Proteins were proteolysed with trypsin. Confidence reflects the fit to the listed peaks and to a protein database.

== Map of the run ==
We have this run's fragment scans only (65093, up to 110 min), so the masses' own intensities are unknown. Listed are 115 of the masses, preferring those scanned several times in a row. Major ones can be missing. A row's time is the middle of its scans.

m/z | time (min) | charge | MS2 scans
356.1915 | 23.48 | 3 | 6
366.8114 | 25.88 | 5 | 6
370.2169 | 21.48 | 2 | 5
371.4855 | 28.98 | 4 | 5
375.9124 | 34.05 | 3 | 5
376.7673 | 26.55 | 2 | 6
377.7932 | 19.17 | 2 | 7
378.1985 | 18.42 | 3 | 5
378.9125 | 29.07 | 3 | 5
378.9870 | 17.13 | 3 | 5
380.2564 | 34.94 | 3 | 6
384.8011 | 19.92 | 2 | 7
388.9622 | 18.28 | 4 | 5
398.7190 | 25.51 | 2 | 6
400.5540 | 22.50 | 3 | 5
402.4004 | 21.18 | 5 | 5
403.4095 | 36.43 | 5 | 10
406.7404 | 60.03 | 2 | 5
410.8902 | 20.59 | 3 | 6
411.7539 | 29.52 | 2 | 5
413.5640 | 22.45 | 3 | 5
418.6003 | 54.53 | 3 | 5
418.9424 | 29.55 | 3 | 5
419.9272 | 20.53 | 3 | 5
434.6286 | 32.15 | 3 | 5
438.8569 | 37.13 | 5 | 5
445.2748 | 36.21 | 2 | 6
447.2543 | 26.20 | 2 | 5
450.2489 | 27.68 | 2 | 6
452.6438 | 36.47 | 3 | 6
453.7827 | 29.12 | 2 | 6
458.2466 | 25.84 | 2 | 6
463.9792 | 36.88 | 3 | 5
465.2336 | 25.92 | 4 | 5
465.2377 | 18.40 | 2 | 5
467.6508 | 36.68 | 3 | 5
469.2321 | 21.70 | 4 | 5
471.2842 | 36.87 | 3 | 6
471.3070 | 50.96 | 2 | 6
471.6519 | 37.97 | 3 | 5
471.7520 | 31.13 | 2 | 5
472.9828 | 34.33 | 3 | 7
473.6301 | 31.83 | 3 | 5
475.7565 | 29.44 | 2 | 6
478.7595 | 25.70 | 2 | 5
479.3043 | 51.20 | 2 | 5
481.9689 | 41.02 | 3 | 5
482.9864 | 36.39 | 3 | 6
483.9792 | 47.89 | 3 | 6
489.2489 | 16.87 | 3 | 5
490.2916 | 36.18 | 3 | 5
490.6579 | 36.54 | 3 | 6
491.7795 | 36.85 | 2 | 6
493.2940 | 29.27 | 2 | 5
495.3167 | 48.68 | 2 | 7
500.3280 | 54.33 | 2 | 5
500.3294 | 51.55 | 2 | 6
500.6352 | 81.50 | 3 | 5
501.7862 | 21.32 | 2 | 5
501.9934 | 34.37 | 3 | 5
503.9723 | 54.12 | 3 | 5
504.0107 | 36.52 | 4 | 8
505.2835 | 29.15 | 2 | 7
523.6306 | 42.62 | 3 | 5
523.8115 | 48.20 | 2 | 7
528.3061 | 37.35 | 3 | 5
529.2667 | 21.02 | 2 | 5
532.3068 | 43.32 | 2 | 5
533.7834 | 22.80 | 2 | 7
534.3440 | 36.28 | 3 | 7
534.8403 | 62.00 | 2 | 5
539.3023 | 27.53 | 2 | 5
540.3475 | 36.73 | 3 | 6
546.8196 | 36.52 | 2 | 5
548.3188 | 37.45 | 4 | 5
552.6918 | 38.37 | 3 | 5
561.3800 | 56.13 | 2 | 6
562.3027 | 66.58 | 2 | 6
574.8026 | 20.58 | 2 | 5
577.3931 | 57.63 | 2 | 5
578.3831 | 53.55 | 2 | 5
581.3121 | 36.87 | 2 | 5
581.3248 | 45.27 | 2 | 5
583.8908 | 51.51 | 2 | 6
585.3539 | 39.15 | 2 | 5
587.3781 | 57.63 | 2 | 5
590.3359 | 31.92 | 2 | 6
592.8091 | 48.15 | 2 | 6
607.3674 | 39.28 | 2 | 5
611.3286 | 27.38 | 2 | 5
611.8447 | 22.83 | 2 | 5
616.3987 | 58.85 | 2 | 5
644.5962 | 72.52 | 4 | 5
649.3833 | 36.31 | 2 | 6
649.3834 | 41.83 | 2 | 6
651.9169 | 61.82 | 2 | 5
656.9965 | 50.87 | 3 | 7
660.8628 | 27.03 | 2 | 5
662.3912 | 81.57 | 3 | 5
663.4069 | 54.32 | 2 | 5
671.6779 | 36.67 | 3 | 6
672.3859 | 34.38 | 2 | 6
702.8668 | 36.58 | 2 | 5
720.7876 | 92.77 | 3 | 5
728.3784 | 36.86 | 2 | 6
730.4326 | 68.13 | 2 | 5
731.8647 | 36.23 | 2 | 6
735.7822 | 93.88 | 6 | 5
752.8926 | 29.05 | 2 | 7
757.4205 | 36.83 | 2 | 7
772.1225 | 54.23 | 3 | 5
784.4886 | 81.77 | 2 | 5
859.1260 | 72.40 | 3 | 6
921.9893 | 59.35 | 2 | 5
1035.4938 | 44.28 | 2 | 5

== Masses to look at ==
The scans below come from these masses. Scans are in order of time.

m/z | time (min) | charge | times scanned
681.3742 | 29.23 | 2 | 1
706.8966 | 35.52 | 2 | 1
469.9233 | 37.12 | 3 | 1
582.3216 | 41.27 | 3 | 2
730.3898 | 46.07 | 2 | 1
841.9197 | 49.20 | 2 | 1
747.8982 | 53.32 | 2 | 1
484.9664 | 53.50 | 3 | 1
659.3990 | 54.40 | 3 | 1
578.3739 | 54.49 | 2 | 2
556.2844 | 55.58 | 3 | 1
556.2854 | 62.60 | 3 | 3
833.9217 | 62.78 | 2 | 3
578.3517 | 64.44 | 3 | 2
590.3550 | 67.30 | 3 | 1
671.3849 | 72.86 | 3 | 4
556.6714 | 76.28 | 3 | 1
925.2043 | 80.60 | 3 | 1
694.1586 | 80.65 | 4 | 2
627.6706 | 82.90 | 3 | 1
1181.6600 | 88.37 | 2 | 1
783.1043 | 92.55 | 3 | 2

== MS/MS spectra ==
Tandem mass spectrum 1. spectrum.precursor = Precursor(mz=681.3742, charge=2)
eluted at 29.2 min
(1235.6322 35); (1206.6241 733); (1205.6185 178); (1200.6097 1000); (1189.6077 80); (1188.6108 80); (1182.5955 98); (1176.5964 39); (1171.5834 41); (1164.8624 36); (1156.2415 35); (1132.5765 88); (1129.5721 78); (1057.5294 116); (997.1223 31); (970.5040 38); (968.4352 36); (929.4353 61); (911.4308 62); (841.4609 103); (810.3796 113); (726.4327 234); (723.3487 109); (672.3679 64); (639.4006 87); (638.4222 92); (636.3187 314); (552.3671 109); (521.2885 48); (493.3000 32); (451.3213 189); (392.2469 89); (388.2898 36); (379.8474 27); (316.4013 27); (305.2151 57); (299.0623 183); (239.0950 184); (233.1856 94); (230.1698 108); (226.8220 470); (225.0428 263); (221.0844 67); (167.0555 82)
Fragment assignments:
y(1)	451.3213
y(2)	552.3671
y(3)	639.4006
y(4)	726.4327
y(5)	841.4609
y(6)	970.5040
b(1)	392.2469
b(2)	521.2885
b(3)	636.3187
b(4)	723.3487
b(5)	810.3796
b(6)	911.4308
a(2)	493.3000
precursor-H2O 2+	672.3679
cleaved tag	305.2151
Proposed peptide: (tmtpro)-SEDSSTK(tmtpro) 99%

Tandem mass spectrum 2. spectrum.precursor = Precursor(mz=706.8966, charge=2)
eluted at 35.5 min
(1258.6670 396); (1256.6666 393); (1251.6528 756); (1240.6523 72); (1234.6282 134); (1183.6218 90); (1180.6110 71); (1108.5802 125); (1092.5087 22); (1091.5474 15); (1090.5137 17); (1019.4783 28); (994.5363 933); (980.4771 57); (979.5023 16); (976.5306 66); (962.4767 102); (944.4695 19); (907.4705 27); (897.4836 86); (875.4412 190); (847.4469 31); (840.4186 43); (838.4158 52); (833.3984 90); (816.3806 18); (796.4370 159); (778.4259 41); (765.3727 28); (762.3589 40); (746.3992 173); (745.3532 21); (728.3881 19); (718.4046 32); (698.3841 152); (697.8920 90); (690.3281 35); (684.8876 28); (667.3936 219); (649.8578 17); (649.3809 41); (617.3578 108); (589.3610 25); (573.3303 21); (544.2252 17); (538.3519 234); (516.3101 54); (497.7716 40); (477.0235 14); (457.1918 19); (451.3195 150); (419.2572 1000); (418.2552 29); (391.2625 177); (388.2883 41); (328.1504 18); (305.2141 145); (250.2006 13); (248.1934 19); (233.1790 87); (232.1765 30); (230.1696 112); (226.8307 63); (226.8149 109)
Fragment assignments:
y(1)	451.3195
y(2)	538.3519
y(3)	667.3936
y(4)	796.4370
y(5)	897.4836
y(6)	994.5363
y(6) 2+	497.7716
b(1)	419.2572
b(2)	516.3101
b(3)	617.3578
b(4)	746.3992
b(5)	875.4412
b(6)	962.4767
y(3)-H2O	649.3809
y(4)-H2O	778.4259
y(6)-H2O	976.5306
b(4)-H2O	728.3881
b(6)-H2O	944.4695
a(1)	391.2625
a(3)	589.3610
a(4)	718.4046
a(5)	847.4469
precursor-H2O 2+	697.8920
precursor-NH3 2+	698.3841
int(PTE)	328.1504
int(PTEE)	457.1918
int(PTEES)	544.2252
cleaved tag	305.2141
Proposed peptide: (tmtpro)-NPTEESK(tmtpro) 99%

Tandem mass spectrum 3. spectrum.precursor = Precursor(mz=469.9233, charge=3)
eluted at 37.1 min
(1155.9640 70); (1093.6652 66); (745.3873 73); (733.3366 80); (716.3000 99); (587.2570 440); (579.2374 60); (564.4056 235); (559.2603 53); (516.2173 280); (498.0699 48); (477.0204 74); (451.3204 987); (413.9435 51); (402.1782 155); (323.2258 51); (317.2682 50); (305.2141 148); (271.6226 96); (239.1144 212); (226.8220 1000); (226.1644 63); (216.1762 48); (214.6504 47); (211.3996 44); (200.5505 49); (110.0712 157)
Fragment assignments:
y(1)	451.3204
y(1) 2+	226.1644
y(2)	564.4056
b(2)	239.1144
b(3)	402.1782
b(4)	516.2173
b(5)	587.2570
b(6)	716.3000
a(5)	559.2603
imm. H	110.0712
cleaved tag	305.2141
Proposed peptide: HTYNAEQLK(tmtpro) 99%

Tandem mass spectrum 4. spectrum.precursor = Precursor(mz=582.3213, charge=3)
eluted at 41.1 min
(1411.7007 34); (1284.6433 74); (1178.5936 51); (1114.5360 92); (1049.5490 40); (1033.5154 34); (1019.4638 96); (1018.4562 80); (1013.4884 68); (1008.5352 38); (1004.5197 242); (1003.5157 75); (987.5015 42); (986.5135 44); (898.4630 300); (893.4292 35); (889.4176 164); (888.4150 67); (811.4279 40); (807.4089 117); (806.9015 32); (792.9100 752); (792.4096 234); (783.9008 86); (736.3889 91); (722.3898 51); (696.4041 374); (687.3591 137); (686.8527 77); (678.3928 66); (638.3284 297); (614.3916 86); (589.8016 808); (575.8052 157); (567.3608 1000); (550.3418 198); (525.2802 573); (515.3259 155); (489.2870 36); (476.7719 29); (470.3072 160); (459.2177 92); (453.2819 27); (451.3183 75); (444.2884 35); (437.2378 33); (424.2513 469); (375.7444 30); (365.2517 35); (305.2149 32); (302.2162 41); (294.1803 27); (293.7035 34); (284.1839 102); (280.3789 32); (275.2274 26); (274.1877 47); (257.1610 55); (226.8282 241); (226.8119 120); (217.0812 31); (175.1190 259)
Fragment assignments:
y(1)	175.1190
y(2)	274.1877
y(4)	470.3072
y(5)	567.3608
y(5) 2+	284.1839
y(6)	696.4041
y(7)	811.4279
y(8)	898.4630
y(9)	1013.4884
y(10)	1114.5360
y(12)	1284.6433
b(5) 2+	424.2513
b(7)	1049.5490
b(7) 2+	525.2802
b(8)	1178.5936
b(8) 2+	589.8016
b(9) 2+	638.3284
b(10) 2+	686.8527
b(11) 2+	736.3889
y(2)-NH3	257.1610
y(4)-NH3	453.2819
y(6)-H2O	678.3928
b(2)-NH3	515.3259
b(3)-NH3	614.3916
int(TD)	217.0812
int(PPV)	294.1803
cleaved tag	305.2149
Proposed peptide: (tmtpro)-RAVTDSDEPPVVR 99%

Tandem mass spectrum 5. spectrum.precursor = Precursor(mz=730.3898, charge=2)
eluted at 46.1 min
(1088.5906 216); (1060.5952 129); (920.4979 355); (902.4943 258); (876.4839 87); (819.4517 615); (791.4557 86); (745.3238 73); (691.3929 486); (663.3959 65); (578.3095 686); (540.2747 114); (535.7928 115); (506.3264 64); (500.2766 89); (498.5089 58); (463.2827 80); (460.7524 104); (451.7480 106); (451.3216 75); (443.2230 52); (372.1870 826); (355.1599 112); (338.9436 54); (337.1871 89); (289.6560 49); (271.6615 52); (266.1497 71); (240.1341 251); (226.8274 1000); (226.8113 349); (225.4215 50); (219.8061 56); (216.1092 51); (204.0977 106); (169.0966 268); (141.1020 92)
Fragment assignments:
y(2)	204.0977
y(4)	372.1870
y(5)	443.2230
y(6)	540.2747
b(2)	463.2827
b(3)	578.3095
b(4)	691.3929
b(5)	819.4517
b(6)	920.4979
b(8)	1088.5906
y(4)-NH3	355.1599
b(6)-H2O	902.4943
a(4)	663.3959
a(5)	791.4557
a(8)	1060.5952
int(PA-CO)	141.1020
int(PA)	169.0966
int(APA)	240.1341
int(PAP)	266.1497
int(PAPA)	337.1871
Proposed peptide: (tmtpro)-SADIQTPAPAAN 99%

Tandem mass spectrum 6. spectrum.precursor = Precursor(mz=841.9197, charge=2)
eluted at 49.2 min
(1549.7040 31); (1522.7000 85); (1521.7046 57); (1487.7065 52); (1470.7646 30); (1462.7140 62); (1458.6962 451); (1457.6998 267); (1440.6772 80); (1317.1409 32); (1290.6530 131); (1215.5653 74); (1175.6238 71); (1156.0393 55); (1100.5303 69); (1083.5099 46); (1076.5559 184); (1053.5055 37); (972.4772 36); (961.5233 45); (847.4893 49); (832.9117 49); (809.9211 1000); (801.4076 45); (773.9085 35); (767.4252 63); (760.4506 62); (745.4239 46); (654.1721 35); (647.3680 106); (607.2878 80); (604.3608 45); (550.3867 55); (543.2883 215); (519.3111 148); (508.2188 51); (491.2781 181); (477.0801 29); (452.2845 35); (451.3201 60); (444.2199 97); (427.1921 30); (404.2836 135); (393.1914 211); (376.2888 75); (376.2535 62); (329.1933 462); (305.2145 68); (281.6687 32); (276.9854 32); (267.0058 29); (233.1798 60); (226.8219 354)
Fragment assignments:
y(3)	393.1914
y(4)	508.2188
y(5)	607.2878
b(1)	404.2836
b(2)	519.3111
b(3)	647.3680
b(4)	760.4506
b(5)	847.4893
b(6)	961.5233
b(7)	1076.5559
b(8)	1175.6238
b(9)	1290.6530
y(3)-CH4SO	329.1933
y(4)-CH4SO	444.2199
y(5)-CH4SO	543.2883
y(9)-CH4SO	972.4772
y(10)-CH4SO	1100.5303
y(11)-CH4SO	1215.5653
a(1)	376.2888
precursor-CH4SO 2+	809.9211
precursor-H2O 2+	832.9117
cleaved tag	305.2145
Proposed peptide: (tmtpro)-VDQLSNDVN(deam)AM(ox)R 99%

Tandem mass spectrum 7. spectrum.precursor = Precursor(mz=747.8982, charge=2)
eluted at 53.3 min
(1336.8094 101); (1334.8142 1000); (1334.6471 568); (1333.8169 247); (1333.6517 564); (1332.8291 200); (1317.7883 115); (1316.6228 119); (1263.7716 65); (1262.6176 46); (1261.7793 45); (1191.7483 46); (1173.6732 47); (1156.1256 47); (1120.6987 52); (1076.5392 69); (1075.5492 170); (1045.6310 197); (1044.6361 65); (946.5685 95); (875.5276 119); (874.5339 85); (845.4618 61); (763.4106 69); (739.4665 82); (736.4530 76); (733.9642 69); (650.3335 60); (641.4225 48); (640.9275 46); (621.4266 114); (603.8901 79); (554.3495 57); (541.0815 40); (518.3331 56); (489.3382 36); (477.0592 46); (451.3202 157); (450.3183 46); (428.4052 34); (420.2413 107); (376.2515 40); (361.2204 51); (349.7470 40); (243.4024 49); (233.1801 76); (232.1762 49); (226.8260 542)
Fragment assignments:
y(7)	845.4618
y(9)	1075.5492
b(1)	420.2413
b(3)	650.3335
b(4)	763.4106
b(7)	1076.5392
Proposed peptide: (tmtpro)-DTELQGQMLR 90%

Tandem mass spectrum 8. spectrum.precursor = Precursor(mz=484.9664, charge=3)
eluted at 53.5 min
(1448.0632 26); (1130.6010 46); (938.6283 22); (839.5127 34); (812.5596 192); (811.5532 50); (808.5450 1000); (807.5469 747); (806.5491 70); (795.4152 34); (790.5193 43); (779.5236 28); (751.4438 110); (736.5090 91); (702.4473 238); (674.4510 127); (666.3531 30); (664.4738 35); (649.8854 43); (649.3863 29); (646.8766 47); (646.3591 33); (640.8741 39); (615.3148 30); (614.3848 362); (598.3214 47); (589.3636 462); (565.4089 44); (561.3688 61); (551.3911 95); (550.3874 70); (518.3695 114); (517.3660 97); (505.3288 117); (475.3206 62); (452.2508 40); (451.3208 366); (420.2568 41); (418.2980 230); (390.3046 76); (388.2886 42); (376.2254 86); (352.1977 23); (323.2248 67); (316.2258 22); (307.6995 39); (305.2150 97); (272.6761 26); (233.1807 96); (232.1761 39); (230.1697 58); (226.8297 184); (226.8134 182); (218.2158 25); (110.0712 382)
Fragment assignments:
y(1)	451.3208
y(2)	614.3848
y(2) 2+	307.6995
y(3)	751.4438
y(3) 2+	376.2254
b(1)	418.2980
b(2)	475.3206
b(3)	589.3636
b(4)	702.4473
b(5)	839.5127
b(5) 2+	420.2568
a(1)	390.3046
a(3)	561.3688
a(4)	674.4510
imm. H	110.0712
cleaved tag	305.2150
Proposed peptide: (tmtpro)-IGNIHYK(tmtpro) 99%

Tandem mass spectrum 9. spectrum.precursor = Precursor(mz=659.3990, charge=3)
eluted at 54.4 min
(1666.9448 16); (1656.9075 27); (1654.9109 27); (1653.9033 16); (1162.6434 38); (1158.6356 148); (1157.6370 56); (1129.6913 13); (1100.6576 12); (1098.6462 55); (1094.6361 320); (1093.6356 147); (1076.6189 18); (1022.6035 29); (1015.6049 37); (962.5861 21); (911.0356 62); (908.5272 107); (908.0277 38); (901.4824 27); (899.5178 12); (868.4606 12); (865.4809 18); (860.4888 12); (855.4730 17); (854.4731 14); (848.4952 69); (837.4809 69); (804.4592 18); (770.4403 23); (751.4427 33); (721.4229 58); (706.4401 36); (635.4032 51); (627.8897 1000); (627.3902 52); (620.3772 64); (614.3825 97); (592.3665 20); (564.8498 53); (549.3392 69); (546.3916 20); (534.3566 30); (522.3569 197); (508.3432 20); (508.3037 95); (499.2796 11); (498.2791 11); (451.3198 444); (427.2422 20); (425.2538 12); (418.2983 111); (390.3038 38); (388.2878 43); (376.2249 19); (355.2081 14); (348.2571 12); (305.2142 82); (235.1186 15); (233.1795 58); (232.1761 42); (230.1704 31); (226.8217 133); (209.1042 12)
Fragment assignments:
y(1)	451.3198
y(2)	614.3825
y(3)	751.4427
y(3) 2+	376.2249
y(4)	848.4952
b(3)	1015.6049
b(3) 2+	508.3037
b(4) 2+	564.8498
cleaved tag	305.2142
Proposed peptide: (tmtpro)-K(tmtpro)YDLPHYK(tmtpro) 99%

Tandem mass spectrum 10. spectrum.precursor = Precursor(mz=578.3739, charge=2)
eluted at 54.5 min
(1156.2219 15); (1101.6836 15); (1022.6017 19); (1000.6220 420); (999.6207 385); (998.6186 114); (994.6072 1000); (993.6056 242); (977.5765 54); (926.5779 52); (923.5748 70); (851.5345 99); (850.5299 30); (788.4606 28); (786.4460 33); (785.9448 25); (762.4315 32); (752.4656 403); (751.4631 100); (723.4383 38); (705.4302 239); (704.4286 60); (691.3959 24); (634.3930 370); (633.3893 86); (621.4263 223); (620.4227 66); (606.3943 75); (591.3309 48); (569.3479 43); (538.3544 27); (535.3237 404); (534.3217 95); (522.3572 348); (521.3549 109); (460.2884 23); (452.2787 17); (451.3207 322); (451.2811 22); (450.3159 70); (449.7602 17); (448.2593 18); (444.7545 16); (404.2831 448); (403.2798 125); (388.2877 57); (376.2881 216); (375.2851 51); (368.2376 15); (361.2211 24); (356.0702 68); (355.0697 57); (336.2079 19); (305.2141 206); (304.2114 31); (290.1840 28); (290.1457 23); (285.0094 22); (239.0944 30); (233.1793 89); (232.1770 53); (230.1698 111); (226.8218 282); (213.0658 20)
Fragment assignments: none
Proposed peptide: none found

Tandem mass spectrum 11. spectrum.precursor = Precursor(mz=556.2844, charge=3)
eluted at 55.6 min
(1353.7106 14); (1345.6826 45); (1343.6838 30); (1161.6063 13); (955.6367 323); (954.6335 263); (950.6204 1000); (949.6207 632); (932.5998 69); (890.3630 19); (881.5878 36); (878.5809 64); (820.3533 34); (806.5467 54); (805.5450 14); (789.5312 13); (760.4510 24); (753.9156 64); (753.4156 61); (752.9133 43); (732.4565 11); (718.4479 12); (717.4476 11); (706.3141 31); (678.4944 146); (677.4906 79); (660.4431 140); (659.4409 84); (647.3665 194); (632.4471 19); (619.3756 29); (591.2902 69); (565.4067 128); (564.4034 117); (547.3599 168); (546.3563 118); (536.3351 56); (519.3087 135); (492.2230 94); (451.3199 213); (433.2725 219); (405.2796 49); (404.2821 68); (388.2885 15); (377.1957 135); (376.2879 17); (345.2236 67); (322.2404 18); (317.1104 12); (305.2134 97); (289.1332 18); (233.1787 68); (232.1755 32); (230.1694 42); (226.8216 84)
Against scan 6, this peptide measures about 15.99 Da lighter. The peaks in common include that scan's b(1), b(2), b(3) and b(4). Moved by the same mass: that scan's y(3) to 377.1957, y(4) to 492.2230, y(5) to 591.2902.
Fragment assignments:
y(3)	377.1957
y(4)	492.2230
y(5)	591.2902
y(6)	706.3141
y(7)	820.3533
b(1)	404.2821
b(2)	519.3087
b(3)	647.3665
b(4)	760.4510
y(2)-NH3	289.1332
y(8)-NH3	890.3630
b(10)-H2O	1343.6838
a(1)	376.2879
a(3)	619.3756
a(4)	732.4565
cleaved tag	305.2134
Proposed peptide: (tmtpro)-VDQLSNDVN(deam)AMR 99%

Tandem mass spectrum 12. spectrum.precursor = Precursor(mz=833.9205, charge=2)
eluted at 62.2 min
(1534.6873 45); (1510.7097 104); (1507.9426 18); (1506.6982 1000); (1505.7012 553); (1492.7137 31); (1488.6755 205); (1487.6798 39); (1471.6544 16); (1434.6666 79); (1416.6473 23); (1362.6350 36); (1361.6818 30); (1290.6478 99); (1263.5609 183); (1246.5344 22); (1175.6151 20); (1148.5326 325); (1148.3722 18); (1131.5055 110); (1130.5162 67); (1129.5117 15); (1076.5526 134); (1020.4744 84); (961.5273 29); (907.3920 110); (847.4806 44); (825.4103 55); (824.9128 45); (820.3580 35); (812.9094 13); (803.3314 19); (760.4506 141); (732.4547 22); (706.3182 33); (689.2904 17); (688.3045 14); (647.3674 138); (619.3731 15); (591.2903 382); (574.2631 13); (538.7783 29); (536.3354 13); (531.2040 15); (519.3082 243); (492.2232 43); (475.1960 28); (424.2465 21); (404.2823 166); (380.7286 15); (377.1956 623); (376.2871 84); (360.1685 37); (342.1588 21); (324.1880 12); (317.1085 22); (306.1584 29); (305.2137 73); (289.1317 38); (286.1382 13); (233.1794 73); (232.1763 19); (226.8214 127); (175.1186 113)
The same neutral mass as scan 11, at another charge, but 7 min later. Shared peaks include that scan's b(2), b(3), b(4), y(3), y(4), y(5), y(6) and y(7).
Fragment assignments:
y(1)	175.1186
y(2)	306.1584
y(3)	377.1956
y(4)	492.2232
y(5)	591.2903
y(6)	706.3182
y(7)	820.3580
y(8)	907.3920
y(9)	1020.4744
y(10)	1148.5326
y(11)	1263.5609
b(1)	404.2823
b(2)	519.3082
b(3)	647.3674
b(4)	760.4506
b(5)	847.4806
b(6)	961.5273
b(7)	1076.5526
b(8)	1175.6151
b(9)	1290.6478
b(10)	1361.6818
b(11)	1492.7137
y(2)-NH3	289.1317
y(3)-NH3	360.1685
y(4)-NH3	475.1960
y(5)-NH3	574.2631
y(6)-H2O	688.3045
y(6)-NH3	689.2904
y(7)-NH3	803.3314
y(10)-H2O	1130.5162
y(10)-NH3	1131.5055
y(11)-NH3	1246.5344
a(1)	376.2871
a(3)	619.3731
a(4)	732.4547
precursor-H2O 2+	824.9128
precursor-NH3 2+	825.4103
int(VN(deam)A)	286.1382
int(SND)	317.1085
cleaved tag	305.2137
Proposed peptide: (tmtpro)-VDQLSNDVN(deam)AMR 99%

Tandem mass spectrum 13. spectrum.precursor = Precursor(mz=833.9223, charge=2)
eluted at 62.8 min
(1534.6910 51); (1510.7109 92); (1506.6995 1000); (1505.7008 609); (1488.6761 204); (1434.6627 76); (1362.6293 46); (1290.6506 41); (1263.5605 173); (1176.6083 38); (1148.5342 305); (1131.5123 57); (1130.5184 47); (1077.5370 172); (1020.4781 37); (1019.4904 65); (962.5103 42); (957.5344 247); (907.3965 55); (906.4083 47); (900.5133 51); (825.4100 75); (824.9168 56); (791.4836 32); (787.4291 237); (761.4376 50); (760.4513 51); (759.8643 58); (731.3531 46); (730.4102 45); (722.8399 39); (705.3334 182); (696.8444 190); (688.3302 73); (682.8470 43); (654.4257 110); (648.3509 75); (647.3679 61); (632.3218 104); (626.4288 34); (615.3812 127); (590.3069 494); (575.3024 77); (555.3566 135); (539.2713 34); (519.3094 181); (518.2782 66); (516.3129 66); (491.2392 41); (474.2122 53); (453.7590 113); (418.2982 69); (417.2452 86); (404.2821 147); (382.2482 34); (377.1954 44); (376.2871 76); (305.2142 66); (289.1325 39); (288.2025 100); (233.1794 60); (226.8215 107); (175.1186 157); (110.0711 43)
The same neutral mass as scan 11, at another charge, but 7 min later. A modification may sit on another residue here, which would move the fragments between the two sites. Recurring here: that scan's b(1), b(2), b(3), b(4) and y(3).
Fragment assignments:
y(1)	175.1186
y(3)	377.1954
y(4)	491.2392
y(5)	590.3069
y(6)	705.3334
y(8)	907.3965
y(9)	1020.4781
y(10)	1148.5342
y(11)	1263.5605
b(1)	404.2821
b(2)	519.3094
b(3)	647.3679
b(4)	760.4513
b(6)	962.5103
b(7)	1077.5370
b(8)	1176.6083
b(9)	1290.6506
y(2)-NH3	289.1325
y(4)-NH3	474.2122
y(10)-H2O	1130.5184
y(10)-NH3	1131.5123
a(1)	376.2871
precursor-H2O 2+	824.9168
precursor-NH3 2+	825.4100
cleaved tag	305.2142
Proposed peptide: (tmtpro)-VDQLSN(deam)DVNAMR 80%; else (tmtpro)-VDQ(deam)LSNDVNAMR 20%

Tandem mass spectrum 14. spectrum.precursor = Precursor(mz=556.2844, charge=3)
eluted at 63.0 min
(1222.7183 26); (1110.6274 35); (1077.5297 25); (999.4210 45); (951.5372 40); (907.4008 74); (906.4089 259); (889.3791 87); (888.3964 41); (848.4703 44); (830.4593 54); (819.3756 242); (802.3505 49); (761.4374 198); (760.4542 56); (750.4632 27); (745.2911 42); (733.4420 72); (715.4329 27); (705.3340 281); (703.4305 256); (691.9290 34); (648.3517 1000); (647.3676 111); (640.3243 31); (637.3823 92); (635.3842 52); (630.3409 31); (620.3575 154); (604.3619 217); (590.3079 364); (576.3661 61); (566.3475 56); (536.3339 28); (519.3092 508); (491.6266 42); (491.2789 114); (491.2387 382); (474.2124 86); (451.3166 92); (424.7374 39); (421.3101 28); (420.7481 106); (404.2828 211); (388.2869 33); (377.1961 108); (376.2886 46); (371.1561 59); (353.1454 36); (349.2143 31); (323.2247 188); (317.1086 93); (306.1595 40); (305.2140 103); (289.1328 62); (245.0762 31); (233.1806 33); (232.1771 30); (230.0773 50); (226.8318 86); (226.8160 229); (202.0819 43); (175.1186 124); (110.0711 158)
Same precursor as scan 11, but 7 min later. A modification may sit on another residue here, which would move the fragments between the two sites. The peaks in common include that scan's b(1), b(2) and y(3).
Fragment assignments:
y(1)	175.1186
y(2)	306.1595
y(3)	377.1961
y(4)	491.2387
y(5)	590.3079
y(6)	705.3340
y(7)	819.3756
y(8)	906.4089
b(1)	404.2828
b(2)	519.3092
b(3)	648.3517
b(4)	761.4374
b(5)	848.4703
b(7)	1077.5297
y(2)-NH3	289.1328
y(4)-NH3	474.2124
y(7)-NH3	802.3505
y(8)-H2O	888.3964
y(8)-NH3	889.3791
b(3)-H2O	630.3409
b(5)-H2O	830.4593
a(1)	376.2886
a(3)	620.3575
a(4)	733.4420
int(SN)	202.0819
int(ND)	230.0773
int(DQ(deam))	245.0762
int(SND)	317.1086
cleaved tag	305.2140
Proposed peptide: (tmtpro)-VDQ(deam)LSNDVNAMR 99%

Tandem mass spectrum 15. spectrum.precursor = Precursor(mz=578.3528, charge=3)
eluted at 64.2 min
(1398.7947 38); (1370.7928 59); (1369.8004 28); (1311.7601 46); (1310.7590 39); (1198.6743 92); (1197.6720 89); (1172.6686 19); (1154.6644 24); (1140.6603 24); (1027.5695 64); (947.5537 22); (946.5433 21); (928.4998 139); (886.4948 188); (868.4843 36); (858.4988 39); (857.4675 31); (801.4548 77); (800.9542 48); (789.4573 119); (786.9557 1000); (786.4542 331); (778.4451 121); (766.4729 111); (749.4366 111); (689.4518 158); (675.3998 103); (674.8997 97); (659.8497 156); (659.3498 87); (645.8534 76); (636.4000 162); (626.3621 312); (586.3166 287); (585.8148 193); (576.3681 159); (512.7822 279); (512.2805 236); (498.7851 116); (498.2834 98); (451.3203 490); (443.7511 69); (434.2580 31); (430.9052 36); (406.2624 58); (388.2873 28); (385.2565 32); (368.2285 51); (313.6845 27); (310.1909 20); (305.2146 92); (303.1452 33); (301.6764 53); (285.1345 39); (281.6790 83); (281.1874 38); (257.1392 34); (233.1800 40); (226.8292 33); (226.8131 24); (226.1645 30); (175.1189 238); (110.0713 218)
Fragment assignments:
y(1)	175.1189
y(3)	385.2565
y(6)	626.3621
y(6) 2+	313.6845
b(1)	406.2624
b(3)	576.3681
b(4)	689.4518
b(10) 2+	674.8997
y(3)-NH3	368.2285
y(5)-NH3	512.2805
y(8)-NH3	928.4998
y(9)-NH3	1027.5695
y(10)-NH3	1140.6603
y(11)-NH3	1197.6720
y(12)-NH3	1310.7590
cleaved tag	305.2146
b(10) 2+ iso1	675.3998
y(11)-NH3 iso1	1198.6743
y(12)-NH3 iso1	1311.7601
Proposed peptide: (tmtpro)-TIGLVYRPGSPLR 98%

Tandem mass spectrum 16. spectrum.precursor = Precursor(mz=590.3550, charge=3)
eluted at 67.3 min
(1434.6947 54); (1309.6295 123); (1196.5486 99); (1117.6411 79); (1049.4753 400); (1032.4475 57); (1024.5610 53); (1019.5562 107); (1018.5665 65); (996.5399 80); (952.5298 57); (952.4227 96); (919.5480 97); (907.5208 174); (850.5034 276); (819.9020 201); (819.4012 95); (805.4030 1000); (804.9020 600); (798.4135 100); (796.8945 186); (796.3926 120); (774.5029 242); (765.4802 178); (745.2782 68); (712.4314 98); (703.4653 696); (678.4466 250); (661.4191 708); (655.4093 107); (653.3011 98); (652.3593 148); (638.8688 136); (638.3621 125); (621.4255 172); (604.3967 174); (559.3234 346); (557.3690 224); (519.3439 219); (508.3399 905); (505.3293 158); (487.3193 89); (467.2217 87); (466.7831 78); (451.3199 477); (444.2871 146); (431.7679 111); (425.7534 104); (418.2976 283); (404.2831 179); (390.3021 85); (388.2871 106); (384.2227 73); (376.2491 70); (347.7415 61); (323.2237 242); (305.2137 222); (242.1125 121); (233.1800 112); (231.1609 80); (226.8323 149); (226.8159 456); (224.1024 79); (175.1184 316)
Fragment assignments:
y(1)	451.3199
y(2)	508.3399
y(3)	621.4255
y(4)	678.4466
y(5)	765.4802
y(6) 2+	431.7679
y(7)	919.5480
b(1)	418.2976
b(2)	519.3439
b(4)	703.4653
b(5)	850.5034
b(6)	907.5208
y(3)-NH3	604.3967
y(4)-NH3	661.4191
a(1)	390.3021
int(GPS-H2O)	224.1024
int(GPS)	242.1125
cleaved tag	305.2137
Proposed peptide: (tmtpro)-ITAIM(ox)GPSGIGK(tmtpro) 99%

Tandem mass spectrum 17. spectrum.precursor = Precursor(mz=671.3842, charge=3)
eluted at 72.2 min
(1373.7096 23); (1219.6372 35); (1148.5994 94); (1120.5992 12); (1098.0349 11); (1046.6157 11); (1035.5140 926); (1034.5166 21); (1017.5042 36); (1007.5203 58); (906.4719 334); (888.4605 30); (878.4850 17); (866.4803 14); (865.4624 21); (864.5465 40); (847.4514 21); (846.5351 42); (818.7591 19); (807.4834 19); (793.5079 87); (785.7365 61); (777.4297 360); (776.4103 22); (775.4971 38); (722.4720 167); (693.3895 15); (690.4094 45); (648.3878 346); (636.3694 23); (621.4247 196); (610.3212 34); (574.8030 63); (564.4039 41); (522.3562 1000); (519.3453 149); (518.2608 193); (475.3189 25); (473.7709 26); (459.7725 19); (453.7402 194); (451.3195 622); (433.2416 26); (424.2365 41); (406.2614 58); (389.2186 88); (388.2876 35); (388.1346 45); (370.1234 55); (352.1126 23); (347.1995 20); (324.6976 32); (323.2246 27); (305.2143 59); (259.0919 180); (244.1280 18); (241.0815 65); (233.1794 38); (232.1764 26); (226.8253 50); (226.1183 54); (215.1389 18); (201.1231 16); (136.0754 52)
Fragment assignments:
y(1)	451.3195
y(2)	522.3562
y(3)	621.4247
y(4)	722.4720
y(5)	793.5079
y(6)	864.5465
b(1)	406.2614
b(2)	519.3453
b(3)	648.3878
b(4)	777.4297
b(5)	906.4719
b(6)	1035.5140
b(7)	1148.5994
b(8)	1219.6372
y(5)-H2O	775.4971
y(6)-H2O	846.5351
b(5)-H2O	888.4605
b(6)-H2O	1017.5042
b(10)-H2O	1373.7096
a(6)	1007.5203
a(7)	1120.5992
int(TV)	201.1231
int(AAT-H2O)	226.1183
int(EE-H2O)	241.0815
int(AAT)	244.1280
int(EE)	259.0919
int(EEE-H2O)	370.1234
int(EEE)	388.1346
cleaved tag	305.2143
Proposed peptide: (tmtpro)-TLEEEEIAATVAK(tmtpro) 99%

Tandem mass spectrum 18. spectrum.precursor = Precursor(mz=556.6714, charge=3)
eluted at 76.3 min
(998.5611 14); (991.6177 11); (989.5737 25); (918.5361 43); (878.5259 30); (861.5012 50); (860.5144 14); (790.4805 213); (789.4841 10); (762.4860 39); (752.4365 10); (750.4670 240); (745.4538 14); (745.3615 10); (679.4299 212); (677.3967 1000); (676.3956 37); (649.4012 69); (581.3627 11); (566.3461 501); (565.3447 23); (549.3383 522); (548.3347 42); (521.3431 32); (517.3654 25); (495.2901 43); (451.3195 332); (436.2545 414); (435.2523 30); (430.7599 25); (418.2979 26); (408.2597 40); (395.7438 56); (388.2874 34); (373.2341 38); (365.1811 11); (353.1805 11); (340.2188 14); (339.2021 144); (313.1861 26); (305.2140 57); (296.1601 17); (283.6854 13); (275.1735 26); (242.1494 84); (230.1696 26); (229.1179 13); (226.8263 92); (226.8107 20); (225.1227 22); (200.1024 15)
Fragment assignments:
y(1)	451.3195
y(2)	566.3461
y(3)	679.4299
y(3) 2+	340.2188
y(4)	750.4670
y(5)	878.5259
y(6)	991.6177
b(1)	436.2545
b(2)	549.3383
b(3)	677.3967
b(4)	790.4805
b(5)	918.5361
b(6)	989.5737
y(2)-H2O	548.3347
y(5)-H2O	860.5144
y(5)-NH3	861.5012
y(5)-H2O 2+	430.7599
a(1)	408.2597
a(2)	521.3431
a(3)	649.4012
a(4)	762.4860
int(QA)	200.1024
int(LD)	229.1179
int(IQ)	242.1494
int(IQA)	313.1861
cleaved tag	305.2140
Proposed peptide: (tmtpro)-MIQIQALDK(tmtpro) 99%

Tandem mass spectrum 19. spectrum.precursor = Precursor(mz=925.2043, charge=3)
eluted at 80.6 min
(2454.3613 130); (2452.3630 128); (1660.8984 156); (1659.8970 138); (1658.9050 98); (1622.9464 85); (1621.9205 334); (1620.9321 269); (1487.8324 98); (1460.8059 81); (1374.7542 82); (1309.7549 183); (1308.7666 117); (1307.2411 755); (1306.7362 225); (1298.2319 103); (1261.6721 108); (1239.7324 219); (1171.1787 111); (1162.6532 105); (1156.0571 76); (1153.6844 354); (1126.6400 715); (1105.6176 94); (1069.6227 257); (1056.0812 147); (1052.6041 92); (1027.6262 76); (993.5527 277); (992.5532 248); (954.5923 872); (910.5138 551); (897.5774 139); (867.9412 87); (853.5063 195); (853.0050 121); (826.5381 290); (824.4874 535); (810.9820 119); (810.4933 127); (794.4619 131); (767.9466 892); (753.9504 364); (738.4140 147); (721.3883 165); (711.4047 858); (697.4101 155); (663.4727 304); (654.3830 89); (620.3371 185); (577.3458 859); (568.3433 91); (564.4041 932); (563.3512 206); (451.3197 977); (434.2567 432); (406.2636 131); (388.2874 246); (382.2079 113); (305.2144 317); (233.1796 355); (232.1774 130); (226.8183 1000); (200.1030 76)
Fragment assignments:
y(1)	451.3197
y(2)	564.4041
y(3)	663.4727
y(4)	826.5381
y(5)	897.5774
y(6)	954.5923
y(7)	1069.6227
y(8)	1126.6400
y(9)	1239.7324
y(13)	1620.9321
b(1)	434.2567
b(2)	620.3371
b(3)	721.3883
b(4)	1153.6844
b(4) 2+	577.3458
b(6) 2+	654.3830
b(7) 2+	711.4047
b(8) 2+	767.9466
b(9) 2+	824.4874
b(10) 2+	853.0050
b(11) 2+	910.5138
b(14) 2+	1056.0812
b(15) 2+	1105.6176
y(7)-NH3	1052.6041
b(4)-H2O 2+	568.3433
a(1)	406.2636
int(PGNL)	382.2079
cleaved tag	305.2144
b(10) 2+ iso1	853.5063
Proposed peptide: (tmtpro)-EWTK(tmtpro)PGNLIGN(deam)GAYVLK(tmtpro) 99%

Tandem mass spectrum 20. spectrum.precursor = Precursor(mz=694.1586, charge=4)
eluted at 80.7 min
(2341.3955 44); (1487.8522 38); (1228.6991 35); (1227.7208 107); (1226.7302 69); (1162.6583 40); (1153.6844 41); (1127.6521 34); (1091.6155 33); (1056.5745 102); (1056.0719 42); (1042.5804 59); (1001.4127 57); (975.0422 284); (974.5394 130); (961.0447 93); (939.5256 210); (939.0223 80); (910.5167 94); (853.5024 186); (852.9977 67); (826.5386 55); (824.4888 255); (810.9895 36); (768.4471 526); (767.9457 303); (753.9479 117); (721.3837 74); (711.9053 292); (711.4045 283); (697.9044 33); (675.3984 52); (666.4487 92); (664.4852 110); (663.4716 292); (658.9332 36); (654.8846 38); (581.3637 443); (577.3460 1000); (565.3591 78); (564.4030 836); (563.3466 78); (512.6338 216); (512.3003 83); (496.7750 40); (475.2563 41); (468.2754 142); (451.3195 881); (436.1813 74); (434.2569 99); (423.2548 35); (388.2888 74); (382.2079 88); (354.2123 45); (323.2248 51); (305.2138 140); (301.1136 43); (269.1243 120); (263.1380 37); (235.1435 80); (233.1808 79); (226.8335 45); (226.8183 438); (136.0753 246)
The same neutral mass as scan 19, at another charge and at about the same time. Shared peaks include scan 19's b(9) 2+, b(10) 2+, b(11) 2+, b(14) 2+, y(1), y(2), y(3) and y(4).
Fragment assignments:
y(1)	451.3195
y(2)	564.4030
y(3)	663.4716
y(4)	826.5386
b(1)	434.2569
b(3)	721.3837
b(4)	1153.6844
b(4) 2+	577.3460
b(7) 2+	711.4045
b(8) 2+	767.9457
b(9) 2+	824.4888
b(10) 2+	852.9977
b(11) 2+	910.5167
b(12) 2+	939.0223
b(13) 2+	974.5394
b(14) 2+	1056.0719
int(YV-CO)	235.1435
int(YV)	263.1380
int(PGN)	269.1243
int(GN(deam)GA)	301.1136
int(PGNL)	382.2079
imm. Y	136.0753
cleaved tag	305.2138
b(7) 2+ iso1	711.9053
b(8) 2+ iso1	768.4471
b(13) 2+ iso1	975.0422
b(14) 2+ iso1	1056.5745
Proposed peptide: (tmtpro)-EWTK(tmtpro)PGNLIGN(deam)GAYVLK(tmtpro) 98%

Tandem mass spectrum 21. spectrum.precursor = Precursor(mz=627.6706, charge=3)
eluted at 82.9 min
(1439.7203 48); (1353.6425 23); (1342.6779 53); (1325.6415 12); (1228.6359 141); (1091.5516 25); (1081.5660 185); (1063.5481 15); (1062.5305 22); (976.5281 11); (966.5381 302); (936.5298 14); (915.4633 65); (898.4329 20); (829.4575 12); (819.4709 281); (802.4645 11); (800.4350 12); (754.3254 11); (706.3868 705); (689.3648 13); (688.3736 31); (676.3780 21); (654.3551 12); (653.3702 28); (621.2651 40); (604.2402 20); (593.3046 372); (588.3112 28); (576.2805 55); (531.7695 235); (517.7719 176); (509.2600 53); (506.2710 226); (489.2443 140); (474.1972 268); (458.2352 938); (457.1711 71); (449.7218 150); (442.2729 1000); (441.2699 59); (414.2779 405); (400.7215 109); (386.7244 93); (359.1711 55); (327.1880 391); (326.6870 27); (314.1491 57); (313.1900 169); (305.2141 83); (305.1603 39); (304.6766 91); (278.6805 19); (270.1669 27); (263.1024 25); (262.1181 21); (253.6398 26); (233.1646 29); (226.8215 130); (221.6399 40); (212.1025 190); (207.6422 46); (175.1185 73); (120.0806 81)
Fragment assignments:
y(1)	175.1185
y(4)	506.2710
y(4) 2+	253.6398
y(5)	593.3046
y(6)	706.3868
y(7)	819.4709
y(8)	966.5381
y(9)	1081.5660
y(10)	1228.6359
y(11)	1342.6779
y(12)	1439.7203
b(1)	442.2729
b(1) 2+	221.6399
b(2) 2+	270.1669
b(3)	653.3702
b(3) 2+	327.1880
b(4)	800.4350
b(4) 2+	400.7215
b(5)	915.4633
b(5) 2+	458.2352
b(6)	1062.5305
b(6) 2+	531.7695
b(7) 2+	588.3112
b(9) 2+	688.3736
y(2)-NH3	305.1603
y(4)-NH3	489.2443
y(5)-NH3	576.2805
y(6)-NH3	689.3648
y(9)-H2O	1063.5481
y(11)-NH3	1325.6415
b(5)-NH3	898.4329
b(5)-NH3 2+	449.7218
a(1)	414.2779
int(PN)	212.1025
int(NF)	262.1181
int(FD)	263.1024
int(PNF)	359.1711
int(PNFD)	474.1972
int(PNFDF)	621.2651
imm. F	120.0806
cleaved tag	305.2141
Proposed peptide: (tmtpro)-HPNFDFILSPSFR 99%

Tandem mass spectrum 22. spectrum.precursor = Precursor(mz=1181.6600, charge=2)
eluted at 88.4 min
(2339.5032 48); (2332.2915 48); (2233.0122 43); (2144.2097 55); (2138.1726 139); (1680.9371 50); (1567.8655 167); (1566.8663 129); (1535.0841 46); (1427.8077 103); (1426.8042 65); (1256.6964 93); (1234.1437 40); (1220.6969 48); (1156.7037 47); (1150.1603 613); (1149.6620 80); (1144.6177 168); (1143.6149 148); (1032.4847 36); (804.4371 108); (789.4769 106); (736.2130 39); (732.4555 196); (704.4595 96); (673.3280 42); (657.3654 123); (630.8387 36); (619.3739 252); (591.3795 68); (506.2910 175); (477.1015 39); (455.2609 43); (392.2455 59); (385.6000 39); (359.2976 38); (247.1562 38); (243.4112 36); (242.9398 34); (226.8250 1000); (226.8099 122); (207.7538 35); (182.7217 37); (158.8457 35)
Fragment assignments:
y(6)	657.3654
y(7)	804.4371
y(10)	1143.6149
y(11)	1256.6964
y(13)	1426.8042
b(1)	392.2455
b(2)	506.2910
b(3)	619.3739
b(4)	732.4555
b(5)	789.4769
y(15)-CH4SO	1566.8663
a(3)	591.3795
a(4)	704.4595
precursor-CH4SO 2+	1149.6620
y(10) iso1	1144.6177
y(13) iso1	1427.8077
y(15)-CH4SO iso1	1567.8655
Proposed peptide: (tmtpro)-SNLIGM(ox)GILPLEFPQGVTR 99%

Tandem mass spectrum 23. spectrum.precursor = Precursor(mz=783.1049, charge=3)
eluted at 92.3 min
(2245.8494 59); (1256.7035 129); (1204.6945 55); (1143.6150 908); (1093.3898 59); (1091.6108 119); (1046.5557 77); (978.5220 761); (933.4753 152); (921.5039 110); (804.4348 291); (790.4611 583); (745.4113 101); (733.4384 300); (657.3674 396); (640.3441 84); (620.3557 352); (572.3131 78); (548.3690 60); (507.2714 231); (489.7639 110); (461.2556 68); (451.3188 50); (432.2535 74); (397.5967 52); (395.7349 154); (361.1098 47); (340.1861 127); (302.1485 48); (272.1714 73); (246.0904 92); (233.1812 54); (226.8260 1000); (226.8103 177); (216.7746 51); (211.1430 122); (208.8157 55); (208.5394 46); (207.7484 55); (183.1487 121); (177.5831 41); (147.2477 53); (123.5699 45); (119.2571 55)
Compared with scan 22, this peptide measures about 15.01 Da lighter. Recurring here: that scan's y(6), y(7), y(10) and y(11).
Fragment assignments:
y(4)	432.2535
y(6)	657.3674
y(7)	804.4348
y(8)	933.4753
y(9)	1046.5557
y(10)	1143.6150
y(10) 2+	572.3131
y(11)	1256.7035
b(2)	507.2714
b(3)	620.3557
b(4)	733.4384
b(5)	790.4611
b(6)	921.5039
b(7)	978.5220
b(8)	1091.6108
b(9)	1204.6945
y(6)-NH3	640.3441
int(LP-CO)	183.1487
int(LP)	211.1430
int(GMG)	246.0904
int(PLE)	340.1861
Proposed peptide: (tmtpro)-SN(deam)LIGMGILPLEFPQGVTR 98%

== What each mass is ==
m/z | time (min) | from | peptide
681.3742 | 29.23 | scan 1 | (tmtpro)-SEDSSTK(tmtpro)
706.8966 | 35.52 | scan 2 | (tmtpro)-NPTEESK(tmtpro)
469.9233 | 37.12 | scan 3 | HTYNAEQLK(tmtpro)
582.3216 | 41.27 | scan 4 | (tmtpro)-RAVTDSDEPPVVR
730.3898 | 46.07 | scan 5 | (tmtpro)-SADIQTPAPAAN
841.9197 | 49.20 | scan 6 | (tmtpro)-VDQLSNDVN(deam)AM(ox)R
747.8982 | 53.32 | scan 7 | (tmtpro)-DTELQGQMLR
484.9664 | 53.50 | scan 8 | (tmtpro)-IGNIHYK(tmtpro)
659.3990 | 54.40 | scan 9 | (tmtpro)-K(tmtpro)YDLPHYK(tmtpro)
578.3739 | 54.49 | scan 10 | not assigned
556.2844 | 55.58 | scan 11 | (tmtpro)-VDQLSNDVN(deam)AMR
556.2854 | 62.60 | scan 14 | (tmtpro)-VDQ(deam)LSNDVNAMR
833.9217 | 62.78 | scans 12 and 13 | (tmtpro)-VDQLSNDVN(deam)AMR
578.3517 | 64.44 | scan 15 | (tmtpro)-TIGLVYRPGSPLR
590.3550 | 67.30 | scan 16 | (tmtpro)-ITAIM(ox)GPSGIGK(tmtpro)
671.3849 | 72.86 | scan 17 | (tmtpro)-TLEEEEIAATVAK(tmtpro)
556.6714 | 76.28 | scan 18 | (tmtpro)-MIQIQALDK(tmtpro)
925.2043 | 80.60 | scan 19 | (tmtpro)-EWTK(tmtpro)PGNLIGN(deam)GAYVLK(tmtpro)
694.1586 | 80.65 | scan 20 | (tmtpro)-EWTK(tmtpro)PGNLIGN(deam)GAYVLK(tmtpro)
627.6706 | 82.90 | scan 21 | (tmtpro)-HPNFDFILSPSFR
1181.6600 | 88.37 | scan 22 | (tmtpro)-SNLIGM(ox)GILPLEFPQGVTR
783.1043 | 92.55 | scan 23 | (tmtpro)-SN(deam)LIGMGILPLEFPQGVTR